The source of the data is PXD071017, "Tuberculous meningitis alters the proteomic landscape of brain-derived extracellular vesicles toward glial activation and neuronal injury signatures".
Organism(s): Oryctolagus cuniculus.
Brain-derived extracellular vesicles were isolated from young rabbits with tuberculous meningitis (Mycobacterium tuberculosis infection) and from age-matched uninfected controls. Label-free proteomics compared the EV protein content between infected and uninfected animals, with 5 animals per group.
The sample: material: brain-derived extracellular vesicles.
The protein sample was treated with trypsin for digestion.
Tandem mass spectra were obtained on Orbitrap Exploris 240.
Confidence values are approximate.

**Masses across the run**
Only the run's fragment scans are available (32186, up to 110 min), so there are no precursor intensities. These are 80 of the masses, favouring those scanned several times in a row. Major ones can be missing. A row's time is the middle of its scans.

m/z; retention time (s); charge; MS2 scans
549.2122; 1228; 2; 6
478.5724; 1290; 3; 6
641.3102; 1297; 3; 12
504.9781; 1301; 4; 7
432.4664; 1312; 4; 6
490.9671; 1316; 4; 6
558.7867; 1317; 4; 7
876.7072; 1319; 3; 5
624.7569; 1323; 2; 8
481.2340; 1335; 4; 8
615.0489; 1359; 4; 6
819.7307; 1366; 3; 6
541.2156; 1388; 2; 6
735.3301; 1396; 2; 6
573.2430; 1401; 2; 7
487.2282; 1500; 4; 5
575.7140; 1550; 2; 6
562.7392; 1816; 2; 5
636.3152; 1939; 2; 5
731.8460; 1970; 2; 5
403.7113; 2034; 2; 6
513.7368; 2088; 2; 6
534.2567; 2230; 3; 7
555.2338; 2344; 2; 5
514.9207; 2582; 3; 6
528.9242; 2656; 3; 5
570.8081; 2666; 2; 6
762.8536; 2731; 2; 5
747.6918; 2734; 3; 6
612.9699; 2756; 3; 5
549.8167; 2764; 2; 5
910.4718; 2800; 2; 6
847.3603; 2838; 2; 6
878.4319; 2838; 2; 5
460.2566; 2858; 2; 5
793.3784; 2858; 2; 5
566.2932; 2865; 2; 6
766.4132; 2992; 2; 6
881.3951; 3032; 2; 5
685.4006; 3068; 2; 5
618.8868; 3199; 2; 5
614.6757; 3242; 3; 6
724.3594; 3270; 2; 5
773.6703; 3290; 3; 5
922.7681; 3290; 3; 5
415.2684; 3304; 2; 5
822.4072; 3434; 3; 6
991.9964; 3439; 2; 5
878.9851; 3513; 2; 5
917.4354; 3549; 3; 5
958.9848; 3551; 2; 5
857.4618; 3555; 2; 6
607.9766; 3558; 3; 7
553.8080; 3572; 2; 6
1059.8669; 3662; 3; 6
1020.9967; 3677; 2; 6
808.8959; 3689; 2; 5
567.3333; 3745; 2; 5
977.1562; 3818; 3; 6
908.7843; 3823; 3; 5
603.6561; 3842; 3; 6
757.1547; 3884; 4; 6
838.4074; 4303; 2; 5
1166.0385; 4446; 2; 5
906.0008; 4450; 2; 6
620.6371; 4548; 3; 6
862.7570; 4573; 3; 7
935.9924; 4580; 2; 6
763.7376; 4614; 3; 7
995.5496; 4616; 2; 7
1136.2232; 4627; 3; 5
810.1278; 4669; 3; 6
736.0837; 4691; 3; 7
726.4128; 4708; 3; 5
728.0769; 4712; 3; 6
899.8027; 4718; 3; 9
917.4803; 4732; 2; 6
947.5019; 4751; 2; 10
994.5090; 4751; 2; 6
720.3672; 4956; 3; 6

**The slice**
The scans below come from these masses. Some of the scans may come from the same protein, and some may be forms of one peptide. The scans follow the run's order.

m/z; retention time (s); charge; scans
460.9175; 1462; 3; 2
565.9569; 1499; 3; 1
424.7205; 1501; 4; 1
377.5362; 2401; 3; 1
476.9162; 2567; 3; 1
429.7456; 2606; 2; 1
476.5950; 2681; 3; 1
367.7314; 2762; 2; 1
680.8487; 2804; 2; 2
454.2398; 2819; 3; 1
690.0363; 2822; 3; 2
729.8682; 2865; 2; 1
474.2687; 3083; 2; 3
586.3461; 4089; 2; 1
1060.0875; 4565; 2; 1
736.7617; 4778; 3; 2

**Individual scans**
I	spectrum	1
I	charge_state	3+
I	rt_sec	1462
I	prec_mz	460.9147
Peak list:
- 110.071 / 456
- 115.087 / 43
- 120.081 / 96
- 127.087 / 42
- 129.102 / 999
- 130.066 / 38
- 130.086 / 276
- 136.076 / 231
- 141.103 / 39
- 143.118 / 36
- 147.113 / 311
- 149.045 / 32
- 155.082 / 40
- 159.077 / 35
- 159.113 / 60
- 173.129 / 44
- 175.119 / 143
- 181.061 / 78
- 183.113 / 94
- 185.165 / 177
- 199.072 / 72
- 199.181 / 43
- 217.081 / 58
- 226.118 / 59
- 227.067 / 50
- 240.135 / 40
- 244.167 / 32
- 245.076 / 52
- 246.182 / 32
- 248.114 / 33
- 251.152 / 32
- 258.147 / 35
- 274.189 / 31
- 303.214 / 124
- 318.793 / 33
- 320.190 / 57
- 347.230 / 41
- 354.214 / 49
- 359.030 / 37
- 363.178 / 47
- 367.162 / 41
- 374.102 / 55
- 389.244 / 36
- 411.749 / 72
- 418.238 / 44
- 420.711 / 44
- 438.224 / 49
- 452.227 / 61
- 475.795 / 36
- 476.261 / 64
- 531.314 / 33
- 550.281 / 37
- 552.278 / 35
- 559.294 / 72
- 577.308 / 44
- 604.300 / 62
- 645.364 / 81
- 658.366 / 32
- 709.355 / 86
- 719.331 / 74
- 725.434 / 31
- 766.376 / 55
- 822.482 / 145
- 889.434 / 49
Identified fragments: y1 175.119, y2 303.214, y3 418.238, y5 604.300, y6 719.331, y8 889.434, b6-NH3 645.364, a2 199.181, Imm-H 110.071
Proposed sequence: LLQHGIN[Deamidated]ADDKR - more likely than not, 70%

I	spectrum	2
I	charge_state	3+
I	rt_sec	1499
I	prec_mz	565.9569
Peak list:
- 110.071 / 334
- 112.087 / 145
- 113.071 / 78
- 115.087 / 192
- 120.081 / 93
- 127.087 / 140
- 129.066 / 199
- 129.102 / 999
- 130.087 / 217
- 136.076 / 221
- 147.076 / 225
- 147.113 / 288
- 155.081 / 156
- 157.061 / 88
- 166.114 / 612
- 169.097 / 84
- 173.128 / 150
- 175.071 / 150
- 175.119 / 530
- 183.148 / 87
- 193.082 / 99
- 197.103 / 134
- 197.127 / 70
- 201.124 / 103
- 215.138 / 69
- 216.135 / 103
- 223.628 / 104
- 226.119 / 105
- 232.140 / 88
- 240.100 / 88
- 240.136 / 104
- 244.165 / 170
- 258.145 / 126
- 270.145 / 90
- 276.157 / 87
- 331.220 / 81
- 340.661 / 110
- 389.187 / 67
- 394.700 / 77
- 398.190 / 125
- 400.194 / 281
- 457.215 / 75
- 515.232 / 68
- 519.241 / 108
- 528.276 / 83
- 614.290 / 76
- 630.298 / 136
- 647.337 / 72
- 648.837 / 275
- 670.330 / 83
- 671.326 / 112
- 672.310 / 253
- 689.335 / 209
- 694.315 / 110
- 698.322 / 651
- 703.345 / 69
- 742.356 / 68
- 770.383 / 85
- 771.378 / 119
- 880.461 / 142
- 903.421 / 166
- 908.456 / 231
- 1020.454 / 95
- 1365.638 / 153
Identified fragments: y1 175.119, y2 331.220, y2^2+ 166.114, y3^2+ 223.628, y6 689.335, y7^2+ 394.700, y13^2+ 648.837, b4 400.194, b5 457.215, b8 698.322, b9^2+ 398.190, b10 908.456, b15 1365.638, y6-H2O 671.326, y6-NH3 672.310, y7-H2O 770.383, y7-NH3 771.378, b2-NH3 197.103, b8-H2O^2+ 340.661, b9-H2O^2+ 389.187, a8 670.330, a10 880.461, internal-GP-CO 127.087, internal-GP 155.081, Imm-R-NH3 112.087
Proposed sequence: GRADGPSGPLVGGEDRR - almost certain, 99%

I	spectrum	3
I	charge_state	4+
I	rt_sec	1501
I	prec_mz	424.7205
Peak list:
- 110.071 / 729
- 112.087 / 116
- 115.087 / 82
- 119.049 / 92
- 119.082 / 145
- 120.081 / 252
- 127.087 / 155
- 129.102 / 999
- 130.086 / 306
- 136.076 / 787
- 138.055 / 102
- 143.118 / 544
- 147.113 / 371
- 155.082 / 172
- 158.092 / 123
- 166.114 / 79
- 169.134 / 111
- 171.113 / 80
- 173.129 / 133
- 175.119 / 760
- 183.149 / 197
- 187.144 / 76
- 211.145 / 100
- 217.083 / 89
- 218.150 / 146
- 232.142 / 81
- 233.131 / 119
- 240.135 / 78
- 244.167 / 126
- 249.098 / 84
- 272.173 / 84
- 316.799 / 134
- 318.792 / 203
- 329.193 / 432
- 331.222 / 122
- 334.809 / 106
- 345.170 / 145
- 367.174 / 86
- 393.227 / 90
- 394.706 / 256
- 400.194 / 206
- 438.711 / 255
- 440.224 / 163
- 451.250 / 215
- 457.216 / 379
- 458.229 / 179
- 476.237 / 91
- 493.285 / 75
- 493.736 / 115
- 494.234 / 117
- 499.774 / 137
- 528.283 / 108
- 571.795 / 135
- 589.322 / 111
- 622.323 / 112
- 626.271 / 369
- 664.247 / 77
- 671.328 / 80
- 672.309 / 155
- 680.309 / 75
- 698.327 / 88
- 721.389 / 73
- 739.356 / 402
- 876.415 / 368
The same neutral mass as scan 2, in a different charge state and at about the same time. Shared peaks include scan 2's b4, b5, b8, y1, y2, y2^2+ and y7^2+.
Identified fragments: y1 175.119, y2 331.222, y2^2+ 166.114, y6^2+ 345.170, y7^2+ 394.706, y8^2+ 451.250, y9^2+ 499.774, y10^2+ 528.283, y11^2+ 571.795, b4 400.194, b5 457.216, b8 698.327, y1-NH3 158.092, y6-H2O 671.328, y6-NH3 672.309, b8-H2O 680.309, Imm-R-NH3 112.087
Proposed sequence: GRADGPSGPLVGGEDRR - almost certain, 99%

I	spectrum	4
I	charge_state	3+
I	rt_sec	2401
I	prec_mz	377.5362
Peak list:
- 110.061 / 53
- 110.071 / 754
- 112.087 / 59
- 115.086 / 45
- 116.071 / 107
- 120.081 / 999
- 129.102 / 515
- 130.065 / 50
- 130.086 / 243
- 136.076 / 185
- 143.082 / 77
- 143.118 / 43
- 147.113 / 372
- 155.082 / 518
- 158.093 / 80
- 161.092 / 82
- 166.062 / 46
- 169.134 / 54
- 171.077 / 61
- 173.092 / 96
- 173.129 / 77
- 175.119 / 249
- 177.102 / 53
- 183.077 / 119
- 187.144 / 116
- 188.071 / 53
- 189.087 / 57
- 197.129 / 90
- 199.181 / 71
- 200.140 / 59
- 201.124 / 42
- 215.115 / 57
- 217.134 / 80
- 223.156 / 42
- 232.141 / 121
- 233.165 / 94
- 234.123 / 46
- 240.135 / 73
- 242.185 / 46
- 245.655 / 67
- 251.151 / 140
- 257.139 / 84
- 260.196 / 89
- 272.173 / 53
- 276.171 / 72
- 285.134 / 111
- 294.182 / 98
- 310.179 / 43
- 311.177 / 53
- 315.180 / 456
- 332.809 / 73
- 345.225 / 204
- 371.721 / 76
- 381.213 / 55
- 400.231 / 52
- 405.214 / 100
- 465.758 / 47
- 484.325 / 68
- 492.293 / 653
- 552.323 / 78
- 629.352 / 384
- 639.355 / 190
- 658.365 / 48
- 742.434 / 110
Identified fragments: y1 175.119, y2 232.141, y3 345.225, y4 492.293, y5 629.352, y5^2+ 315.180, y6 742.434, y6^2+ 371.721, y8^2+ 465.758, y1-NH3 158.093, y2-NH3 215.115, b2-H2O 183.077, a2 173.092, internal-ST-CO 161.092, internal-ST-H2O 171.077, internal-ST 189.087, internal-LH-CO 223.156, internal-LH 251.151, internal-HF-CO 257.139, internal-HF 285.134, Imm-H 110.071, Imm-R-NH3 112.087, Imm-F 120.081
Proposed sequence: EASTLHFLGR - almost certain, 99%

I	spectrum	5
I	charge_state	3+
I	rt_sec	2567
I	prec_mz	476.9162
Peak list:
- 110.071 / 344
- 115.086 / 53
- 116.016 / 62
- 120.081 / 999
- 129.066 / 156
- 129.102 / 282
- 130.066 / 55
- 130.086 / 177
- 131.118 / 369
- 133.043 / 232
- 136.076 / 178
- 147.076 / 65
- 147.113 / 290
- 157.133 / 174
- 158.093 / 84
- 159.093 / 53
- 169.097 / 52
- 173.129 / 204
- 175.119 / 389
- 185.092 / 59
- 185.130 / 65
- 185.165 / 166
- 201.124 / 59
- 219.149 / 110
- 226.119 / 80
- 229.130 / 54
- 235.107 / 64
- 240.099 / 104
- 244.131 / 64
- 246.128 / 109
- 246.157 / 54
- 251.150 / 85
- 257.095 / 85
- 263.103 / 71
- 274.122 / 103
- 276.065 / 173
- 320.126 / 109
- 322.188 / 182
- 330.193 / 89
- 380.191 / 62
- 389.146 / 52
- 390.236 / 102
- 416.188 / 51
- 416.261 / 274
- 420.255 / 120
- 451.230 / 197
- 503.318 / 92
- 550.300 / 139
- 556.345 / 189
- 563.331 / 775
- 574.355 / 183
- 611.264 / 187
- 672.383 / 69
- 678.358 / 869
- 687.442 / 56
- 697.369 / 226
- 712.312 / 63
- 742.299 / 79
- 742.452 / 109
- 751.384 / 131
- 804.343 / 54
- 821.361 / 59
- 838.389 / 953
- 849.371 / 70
Identified fragments: y1 147.113, y4 390.236, y5 503.318, y6 574.355, y7 687.442, b2 251.150, b3 380.191, b4 451.230, b4^2+ 226.119, b5 611.264, b6 742.299, y1-H2O 129.102, y1-NH3 130.086, y6-H2O 556.345, Imm-H 110.071, Imm-C(cam) 133.043
Proposed sequence: IHEAC[Carbamidomethyl]MLALGSVK - almost certain, 99%

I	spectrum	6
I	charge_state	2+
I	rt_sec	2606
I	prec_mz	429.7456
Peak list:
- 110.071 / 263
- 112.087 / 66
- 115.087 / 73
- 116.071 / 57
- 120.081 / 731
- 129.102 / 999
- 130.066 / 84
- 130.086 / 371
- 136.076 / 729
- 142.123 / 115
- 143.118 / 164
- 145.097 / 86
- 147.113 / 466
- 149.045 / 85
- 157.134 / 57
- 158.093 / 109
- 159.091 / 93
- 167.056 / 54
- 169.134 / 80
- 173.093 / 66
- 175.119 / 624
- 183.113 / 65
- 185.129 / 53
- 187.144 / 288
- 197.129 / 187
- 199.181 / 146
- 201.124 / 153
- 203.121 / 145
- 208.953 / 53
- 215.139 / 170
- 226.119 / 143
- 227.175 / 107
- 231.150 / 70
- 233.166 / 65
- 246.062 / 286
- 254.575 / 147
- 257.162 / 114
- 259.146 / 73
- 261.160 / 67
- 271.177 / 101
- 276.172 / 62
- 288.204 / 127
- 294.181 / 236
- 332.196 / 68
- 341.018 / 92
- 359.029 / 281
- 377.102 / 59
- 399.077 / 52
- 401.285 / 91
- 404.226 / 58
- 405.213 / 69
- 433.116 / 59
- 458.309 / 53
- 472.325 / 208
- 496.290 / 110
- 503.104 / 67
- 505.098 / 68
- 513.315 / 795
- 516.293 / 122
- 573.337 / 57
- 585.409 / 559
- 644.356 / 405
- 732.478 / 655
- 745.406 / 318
Identified fragments: y1 175.119, y2 288.204, y4 513.315, y4^2+ 257.162, y5 644.356, y6 745.406, b2 215.139, y1-NH3 158.093, y2-NH3 271.177, y4-NH3 496.290, b2-H2O 197.129, a2 187.144, Imm-R-NH3 112.087
Proposed sequence: LTMPQLR - almost certain, 99%

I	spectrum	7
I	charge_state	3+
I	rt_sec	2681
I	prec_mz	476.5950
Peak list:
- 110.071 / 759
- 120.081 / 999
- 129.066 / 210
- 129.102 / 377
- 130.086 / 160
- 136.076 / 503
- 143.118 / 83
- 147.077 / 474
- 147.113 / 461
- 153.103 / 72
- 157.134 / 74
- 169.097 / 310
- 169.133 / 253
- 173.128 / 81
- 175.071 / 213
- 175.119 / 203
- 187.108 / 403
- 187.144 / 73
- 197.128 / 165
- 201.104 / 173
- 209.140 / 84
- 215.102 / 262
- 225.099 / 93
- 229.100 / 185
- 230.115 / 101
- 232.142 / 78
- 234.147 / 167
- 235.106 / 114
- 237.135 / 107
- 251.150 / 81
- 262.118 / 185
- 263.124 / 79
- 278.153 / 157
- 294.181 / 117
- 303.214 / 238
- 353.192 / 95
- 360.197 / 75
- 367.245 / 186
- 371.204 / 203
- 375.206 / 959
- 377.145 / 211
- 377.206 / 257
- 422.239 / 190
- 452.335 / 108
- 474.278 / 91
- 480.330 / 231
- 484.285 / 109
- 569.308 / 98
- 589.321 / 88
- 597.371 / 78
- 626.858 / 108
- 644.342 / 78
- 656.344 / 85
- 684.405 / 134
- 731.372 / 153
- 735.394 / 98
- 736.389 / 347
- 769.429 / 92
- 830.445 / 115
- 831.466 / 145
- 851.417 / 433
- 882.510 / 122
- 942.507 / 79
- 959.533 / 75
Identified fragments: y1 147.113, y2 234.147, y3 371.204, y4 484.285, y5 597.371, y6 684.405, y7 831.466, y8 959.533, y11^2+ 626.858, b2 175.071, y1-H2O 129.102, y1-NH3 130.086, y3-H2O 353.192, y8-NH3 942.507, a2 147.077, internal-PPV 294.181, internal-VQF 375.206, internal-PPVQ 422.239, internal-PPVQF 569.308, internal-PPVQFS 656.344, Imm-H 110.071, Imm-F 120.081
Proposed sequence: SSPPVQFSLLHSK with an M+1 precursor - highly likely, 90%

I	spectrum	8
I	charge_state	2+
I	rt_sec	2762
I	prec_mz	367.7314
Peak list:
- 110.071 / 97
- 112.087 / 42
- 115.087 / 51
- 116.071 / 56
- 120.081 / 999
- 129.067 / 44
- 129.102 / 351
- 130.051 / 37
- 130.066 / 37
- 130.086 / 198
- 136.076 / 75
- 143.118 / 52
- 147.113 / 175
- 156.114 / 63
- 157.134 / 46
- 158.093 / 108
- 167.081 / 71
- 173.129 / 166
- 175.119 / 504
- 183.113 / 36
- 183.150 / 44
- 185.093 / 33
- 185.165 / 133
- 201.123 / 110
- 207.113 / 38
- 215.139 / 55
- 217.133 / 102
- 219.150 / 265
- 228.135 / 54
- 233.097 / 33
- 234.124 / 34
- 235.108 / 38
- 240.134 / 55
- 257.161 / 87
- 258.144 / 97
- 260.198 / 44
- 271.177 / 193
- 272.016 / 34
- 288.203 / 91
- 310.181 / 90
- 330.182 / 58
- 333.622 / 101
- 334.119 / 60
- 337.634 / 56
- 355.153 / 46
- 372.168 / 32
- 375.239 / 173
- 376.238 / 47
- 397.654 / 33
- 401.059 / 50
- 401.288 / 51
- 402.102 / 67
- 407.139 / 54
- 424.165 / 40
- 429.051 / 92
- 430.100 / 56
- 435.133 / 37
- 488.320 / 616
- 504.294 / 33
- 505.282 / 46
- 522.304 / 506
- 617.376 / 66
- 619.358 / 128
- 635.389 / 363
Identified fragments: y1 147.113, y1-H2O 129.102, y1-NH3 130.086, b2-NH3 183.113, b5-H2O^2+ 257.161, Imm-F 120.081
Proposed sequence: KAIAFGK - about even, 60%

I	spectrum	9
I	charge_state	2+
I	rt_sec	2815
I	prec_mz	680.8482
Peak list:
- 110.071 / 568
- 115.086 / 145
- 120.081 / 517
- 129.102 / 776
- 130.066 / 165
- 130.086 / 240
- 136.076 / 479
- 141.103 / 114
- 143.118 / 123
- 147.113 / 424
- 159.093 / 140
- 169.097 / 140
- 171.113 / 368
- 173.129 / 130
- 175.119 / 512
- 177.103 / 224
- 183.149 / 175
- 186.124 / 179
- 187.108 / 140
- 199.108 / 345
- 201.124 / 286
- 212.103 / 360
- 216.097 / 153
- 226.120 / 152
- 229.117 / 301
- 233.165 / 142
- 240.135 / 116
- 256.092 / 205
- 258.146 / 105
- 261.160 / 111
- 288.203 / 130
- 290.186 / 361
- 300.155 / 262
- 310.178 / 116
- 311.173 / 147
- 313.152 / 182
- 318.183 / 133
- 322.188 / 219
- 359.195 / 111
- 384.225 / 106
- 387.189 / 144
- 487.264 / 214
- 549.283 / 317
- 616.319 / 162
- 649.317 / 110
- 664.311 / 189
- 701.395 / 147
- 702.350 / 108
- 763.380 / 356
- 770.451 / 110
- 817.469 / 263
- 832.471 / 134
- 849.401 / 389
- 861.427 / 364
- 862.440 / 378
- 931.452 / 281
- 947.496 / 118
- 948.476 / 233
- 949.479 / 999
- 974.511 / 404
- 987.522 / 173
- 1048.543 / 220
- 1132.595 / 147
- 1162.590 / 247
Identified fragments: y1 175.119, y2 322.188, y6 849.401, y7 948.476, y9 1132.595, b2 229.117, b3 300.155, y7-NH3 931.452, a2 201.124, Imm-H 110.071, Imm-F 120.081
Proposed sequence: VEALVFQHDFR - highly likely, 90%

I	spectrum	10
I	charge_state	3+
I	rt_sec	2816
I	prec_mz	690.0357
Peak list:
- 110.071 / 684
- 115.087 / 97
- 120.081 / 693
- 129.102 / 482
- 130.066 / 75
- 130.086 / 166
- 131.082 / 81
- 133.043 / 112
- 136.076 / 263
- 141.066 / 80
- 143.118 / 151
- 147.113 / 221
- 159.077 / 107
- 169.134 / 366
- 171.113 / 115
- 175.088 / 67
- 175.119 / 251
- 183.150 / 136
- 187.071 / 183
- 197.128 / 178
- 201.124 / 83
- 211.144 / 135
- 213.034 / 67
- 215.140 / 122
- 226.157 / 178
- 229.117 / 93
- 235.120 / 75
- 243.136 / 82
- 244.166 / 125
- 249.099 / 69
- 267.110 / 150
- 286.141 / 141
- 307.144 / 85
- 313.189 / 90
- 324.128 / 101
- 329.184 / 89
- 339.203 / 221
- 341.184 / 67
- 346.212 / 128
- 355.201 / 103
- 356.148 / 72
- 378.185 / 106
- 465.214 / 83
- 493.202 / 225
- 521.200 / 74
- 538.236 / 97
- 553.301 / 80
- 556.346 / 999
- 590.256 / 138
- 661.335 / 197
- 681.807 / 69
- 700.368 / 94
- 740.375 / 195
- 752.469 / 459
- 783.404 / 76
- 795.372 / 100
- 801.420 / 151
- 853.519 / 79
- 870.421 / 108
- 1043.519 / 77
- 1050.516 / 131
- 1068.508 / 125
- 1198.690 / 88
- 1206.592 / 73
Identified fragments: y1 147.113, y3 346.212, y5 556.346, y7 752.469, y8 853.519, y11 1198.690, b2 187.071, b3 286.141, b8 870.421, y1-H2O 129.102, y1-NH3 130.086, y2-NH3 201.124, y3-NH3 329.184, b10-H2O 1050.516, a2 159.077, internal-IQA 313.189, internal-PIQ 339.203, internal-PKEPT 553.301, internal-PKEPTF 700.368, Imm-F 120.081
Proposed sequence: ADVETPKEPTFTPVPIQAK - almost certain, 99%

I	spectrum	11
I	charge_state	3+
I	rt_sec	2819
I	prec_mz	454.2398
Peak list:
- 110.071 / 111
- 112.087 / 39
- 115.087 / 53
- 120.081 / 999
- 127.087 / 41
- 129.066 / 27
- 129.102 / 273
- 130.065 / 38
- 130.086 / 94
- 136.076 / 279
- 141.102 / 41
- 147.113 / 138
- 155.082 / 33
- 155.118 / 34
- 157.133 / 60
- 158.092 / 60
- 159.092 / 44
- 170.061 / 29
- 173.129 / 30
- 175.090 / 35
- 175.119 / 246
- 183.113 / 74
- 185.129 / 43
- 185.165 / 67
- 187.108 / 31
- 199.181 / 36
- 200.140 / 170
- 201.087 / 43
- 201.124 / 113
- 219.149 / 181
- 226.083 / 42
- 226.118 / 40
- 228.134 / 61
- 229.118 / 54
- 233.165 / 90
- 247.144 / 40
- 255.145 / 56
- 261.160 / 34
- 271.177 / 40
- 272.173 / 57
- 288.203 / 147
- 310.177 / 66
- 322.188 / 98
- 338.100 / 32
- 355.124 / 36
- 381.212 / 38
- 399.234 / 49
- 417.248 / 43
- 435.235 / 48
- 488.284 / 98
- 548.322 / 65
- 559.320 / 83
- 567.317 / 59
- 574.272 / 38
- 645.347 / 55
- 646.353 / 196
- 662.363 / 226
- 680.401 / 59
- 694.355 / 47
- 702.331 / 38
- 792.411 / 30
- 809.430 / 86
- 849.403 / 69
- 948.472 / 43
The same neutral mass as scan 9, in a different charge state and at about the same time. Recurring here: scan 9's b2, y1, y2, y6 and y7.
Identified fragments: y1 175.119, y2 322.188, y4 574.272, y5 702.331, y6 849.403, y7 948.472, b2 229.118, y1-NH3 158.092, a2 201.124, internal-LVFQ 488.284, Imm-H 110.071, Imm-R-NH3 112.087, Imm-F 120.081
Proposed sequence: VEALVFQHDFR - almost certain, 99%
Likely also present: VFNLYPR (2+), giving b2 247.144, y2 272.173, y3 435.235, y4 548.322, y5 662.363, y6 809.430

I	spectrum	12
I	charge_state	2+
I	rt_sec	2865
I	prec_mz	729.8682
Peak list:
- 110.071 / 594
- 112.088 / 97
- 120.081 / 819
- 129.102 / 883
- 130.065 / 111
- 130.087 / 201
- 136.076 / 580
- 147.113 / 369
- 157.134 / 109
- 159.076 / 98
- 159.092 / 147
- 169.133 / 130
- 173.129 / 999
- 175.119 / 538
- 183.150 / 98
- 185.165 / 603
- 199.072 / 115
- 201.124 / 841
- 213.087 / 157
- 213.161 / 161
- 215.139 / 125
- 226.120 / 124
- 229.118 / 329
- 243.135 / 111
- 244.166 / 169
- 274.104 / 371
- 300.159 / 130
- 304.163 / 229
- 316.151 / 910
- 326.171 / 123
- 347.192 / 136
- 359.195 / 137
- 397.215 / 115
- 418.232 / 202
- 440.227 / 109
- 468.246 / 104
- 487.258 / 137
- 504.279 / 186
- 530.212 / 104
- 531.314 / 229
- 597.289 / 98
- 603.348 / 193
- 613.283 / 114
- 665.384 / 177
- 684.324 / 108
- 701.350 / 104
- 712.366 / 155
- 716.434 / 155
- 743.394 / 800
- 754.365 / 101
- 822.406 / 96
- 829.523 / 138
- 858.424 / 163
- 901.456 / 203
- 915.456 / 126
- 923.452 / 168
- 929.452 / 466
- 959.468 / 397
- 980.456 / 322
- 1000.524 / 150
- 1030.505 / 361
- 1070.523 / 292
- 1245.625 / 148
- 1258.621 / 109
Identified fragments: y1 147.113, y3 347.192, y4 418.232, y5 531.314, y7 743.394, y8 858.424, y9 959.468, y10 1030.505, y12 1258.621, b2 201.124, b3 316.151, y1-H2O 129.102, y1-NH3 130.087, a2 173.129, internal-PDL 326.171, internal-PDLAA 468.246, internal-PDLAAE 597.289
Proposed sequence: SLDLATDPDLAAEK - almost certain, 99%

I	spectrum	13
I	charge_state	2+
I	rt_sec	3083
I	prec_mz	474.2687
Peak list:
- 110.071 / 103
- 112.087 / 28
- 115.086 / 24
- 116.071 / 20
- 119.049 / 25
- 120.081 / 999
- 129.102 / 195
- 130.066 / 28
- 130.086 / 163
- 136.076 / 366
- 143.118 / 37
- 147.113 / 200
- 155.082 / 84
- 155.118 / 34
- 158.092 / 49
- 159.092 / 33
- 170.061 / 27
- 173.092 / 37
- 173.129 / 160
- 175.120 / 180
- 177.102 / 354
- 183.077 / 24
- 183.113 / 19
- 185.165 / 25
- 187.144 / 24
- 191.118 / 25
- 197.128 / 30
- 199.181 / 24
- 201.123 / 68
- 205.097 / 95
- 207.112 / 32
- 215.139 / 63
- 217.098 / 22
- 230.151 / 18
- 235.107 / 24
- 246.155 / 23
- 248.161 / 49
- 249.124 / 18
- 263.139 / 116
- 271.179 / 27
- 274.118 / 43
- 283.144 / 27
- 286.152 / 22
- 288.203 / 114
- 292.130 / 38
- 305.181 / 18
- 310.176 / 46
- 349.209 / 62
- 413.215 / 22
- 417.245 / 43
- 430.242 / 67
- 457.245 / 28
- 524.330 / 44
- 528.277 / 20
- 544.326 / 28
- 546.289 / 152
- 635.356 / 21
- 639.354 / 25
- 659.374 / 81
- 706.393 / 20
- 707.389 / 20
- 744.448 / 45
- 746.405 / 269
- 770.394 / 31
Identified fragments: y1 175.120, y4 430.242, b2 205.097, b3 292.130, y1-NH3 158.092, y4-NH3 413.215, y4-NH3^2+ 207.112, b3-H2O 274.118, a2 177.102, Imm-R-NH3 112.087, Imm-F 120.081
Proposed sequence: GFSLLPGTR - highly likely, 95%

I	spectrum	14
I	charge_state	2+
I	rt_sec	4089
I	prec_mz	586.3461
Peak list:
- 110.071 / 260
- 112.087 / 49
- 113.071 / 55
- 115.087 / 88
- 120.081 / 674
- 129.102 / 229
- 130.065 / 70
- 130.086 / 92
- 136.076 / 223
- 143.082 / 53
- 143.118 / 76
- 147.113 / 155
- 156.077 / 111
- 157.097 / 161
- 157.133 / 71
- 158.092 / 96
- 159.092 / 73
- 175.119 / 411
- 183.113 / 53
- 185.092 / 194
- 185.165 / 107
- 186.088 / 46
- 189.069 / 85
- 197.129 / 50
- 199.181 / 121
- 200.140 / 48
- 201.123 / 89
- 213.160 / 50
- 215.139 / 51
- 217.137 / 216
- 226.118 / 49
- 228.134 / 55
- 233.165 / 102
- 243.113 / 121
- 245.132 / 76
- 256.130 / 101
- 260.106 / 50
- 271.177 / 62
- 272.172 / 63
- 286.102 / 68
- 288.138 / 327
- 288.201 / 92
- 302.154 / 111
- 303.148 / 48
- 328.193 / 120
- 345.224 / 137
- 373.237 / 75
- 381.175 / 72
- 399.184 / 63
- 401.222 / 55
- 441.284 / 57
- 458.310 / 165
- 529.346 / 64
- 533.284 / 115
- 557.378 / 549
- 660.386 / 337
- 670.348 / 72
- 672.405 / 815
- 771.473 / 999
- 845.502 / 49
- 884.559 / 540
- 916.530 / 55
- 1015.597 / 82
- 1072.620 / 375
Identified fragments: y1 175.119, y2 288.201, y3 345.224, y4 458.310, y5 557.378, y6 672.405, y7 771.473, y8 884.559, y9 1015.597, y10 1072.620, b2 157.097, b3 288.138, b4 401.222, y1-NH3 158.092, y2-NH3 271.177, y4-NH3 441.284, a2 129.102, internal-LV-CO 185.165, internal-GM 189.069, internal-LV 213.160, internal-ML-CO 217.137, internal-ML 245.132, internal-GML 302.154, Imm-R-NH3 112.087
Proposed sequence: VGMLVDVLGLR - almost certain, 99%

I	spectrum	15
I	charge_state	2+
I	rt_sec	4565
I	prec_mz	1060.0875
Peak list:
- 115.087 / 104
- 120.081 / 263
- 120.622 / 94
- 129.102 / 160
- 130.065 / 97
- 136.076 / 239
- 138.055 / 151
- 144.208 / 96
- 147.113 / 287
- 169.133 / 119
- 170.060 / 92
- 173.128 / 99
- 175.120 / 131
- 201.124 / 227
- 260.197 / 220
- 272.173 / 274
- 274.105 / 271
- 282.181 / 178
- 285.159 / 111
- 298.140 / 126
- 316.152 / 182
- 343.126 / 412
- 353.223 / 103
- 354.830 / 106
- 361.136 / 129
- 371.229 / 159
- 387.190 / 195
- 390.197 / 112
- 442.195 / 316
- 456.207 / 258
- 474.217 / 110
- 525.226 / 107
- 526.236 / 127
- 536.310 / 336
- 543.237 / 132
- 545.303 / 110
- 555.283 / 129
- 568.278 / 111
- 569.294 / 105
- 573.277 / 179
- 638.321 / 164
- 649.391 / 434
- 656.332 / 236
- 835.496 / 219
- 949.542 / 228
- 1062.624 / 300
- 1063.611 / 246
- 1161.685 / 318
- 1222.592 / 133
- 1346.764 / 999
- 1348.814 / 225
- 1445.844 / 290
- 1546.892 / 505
Identified fragments: y1 147.113, y2 260.197, y4 536.310, y5 649.391, y7 835.496, y8 949.542, y9 1062.624, y10 1161.685, y12 1346.764, y13 1445.844, y14 1546.892, b2 201.124, b3 316.152, b4 387.190, b5 474.217, y1-H2O 129.102, y3-H2O 371.229, b3-H2O 298.140, b5-H2O 456.207, b6-H2O 555.283, b7-H2O 656.332, a2 173.128, internal-SDA 274.105, internal-VGQ 285.159, internal-SDAS 361.136, Imm-F 120.081
Proposed sequence: ISDASVTVGQVLNSVLFELK - almost certain, 99%

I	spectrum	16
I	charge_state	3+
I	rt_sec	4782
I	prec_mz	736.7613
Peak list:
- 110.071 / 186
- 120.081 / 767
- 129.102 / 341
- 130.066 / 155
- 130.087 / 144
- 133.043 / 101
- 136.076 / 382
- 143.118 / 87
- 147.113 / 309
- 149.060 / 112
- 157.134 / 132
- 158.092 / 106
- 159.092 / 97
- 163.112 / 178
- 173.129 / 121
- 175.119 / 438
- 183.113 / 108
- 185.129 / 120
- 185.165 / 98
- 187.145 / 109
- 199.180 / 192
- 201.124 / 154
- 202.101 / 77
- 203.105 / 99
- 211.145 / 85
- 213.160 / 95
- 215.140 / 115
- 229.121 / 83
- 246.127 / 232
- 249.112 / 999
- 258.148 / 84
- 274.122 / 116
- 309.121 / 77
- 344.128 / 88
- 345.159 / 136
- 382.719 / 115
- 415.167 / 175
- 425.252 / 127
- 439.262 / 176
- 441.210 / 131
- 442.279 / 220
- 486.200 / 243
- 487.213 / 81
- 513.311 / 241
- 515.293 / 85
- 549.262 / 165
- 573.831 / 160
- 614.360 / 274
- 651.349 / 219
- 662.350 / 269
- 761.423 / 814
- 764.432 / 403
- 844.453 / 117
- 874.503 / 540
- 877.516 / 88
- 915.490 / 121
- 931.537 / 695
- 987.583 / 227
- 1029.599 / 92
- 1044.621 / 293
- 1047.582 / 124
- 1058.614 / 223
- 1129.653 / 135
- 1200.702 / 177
Identified fragments: y1 175.119, y4 442.279, y5 513.311, y6 614.360, y9 931.537, y10 1044.621, b5 441.210, b7 651.349, b8 764.432, b9 877.516, y1-NH3 158.092, y4-NH3 425.252, b11-H2O 1047.582, internal-LS-CO 173.129, internal-LS-H2O 183.113, internal-VL-CO 185.165, internal-LS 201.124, internal-PL 211.145, internal-VL 213.160, Imm-F 120.081
Proposed sequence: PGSQAPLLLSTVLGLFTAPGLR - almost certain, 99%

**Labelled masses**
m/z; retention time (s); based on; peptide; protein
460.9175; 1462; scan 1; LLQHGIN[Deamidated]ADDKR (uncertain); IPO9, if the peptide is right
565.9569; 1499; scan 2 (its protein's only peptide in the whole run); GRADGPSGPLVGGEDRR; SUSD5 (rests on one peptide)
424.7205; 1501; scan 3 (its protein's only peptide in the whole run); GRADGPSGPLVGGEDRR; SUSD5 (rests on one peptide)
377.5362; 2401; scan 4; EASTLHFLGR; AGT
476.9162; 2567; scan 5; IHEAC[Carbamidomethyl]MLALGSVK; IPO9
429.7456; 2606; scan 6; LTMPQLR; AGT
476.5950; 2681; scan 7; SSPPVQFSLLHSK with an M+1 precursor; -
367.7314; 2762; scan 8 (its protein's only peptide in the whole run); KAIAFGK (uncertain); PLEKHA6, if the peptide is right (rests on one peptide)
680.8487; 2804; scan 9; VEALVFQHDFR; AGT
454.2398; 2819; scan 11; VEALVFQHDFR; AGT
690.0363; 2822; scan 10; ADVETPKEPTFTPVPIQAK; AGT
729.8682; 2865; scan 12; SLDLATDPDLAAEK; AGT
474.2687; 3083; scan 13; GFSLLPGTR; AGT
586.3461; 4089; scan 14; VGMLVDVLGLR; AGT
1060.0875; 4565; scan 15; ISDASVTVGQVLNSVLFELK; AGT
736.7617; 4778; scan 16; PGSQAPLLLSTVLGLFTAPGLR; AGT

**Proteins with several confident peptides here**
- Scans 4, 6, 9, 10, 11, 12, 13, 14, 15 and 16: 9 peptides of Angiotensinogen (AGT, G1SDD6). These scans cover residues 48-66, 97-107, 187-208, 228-241, 281-289, 347-357, 370-376, 405-424 and 460-469 of its 477 residues.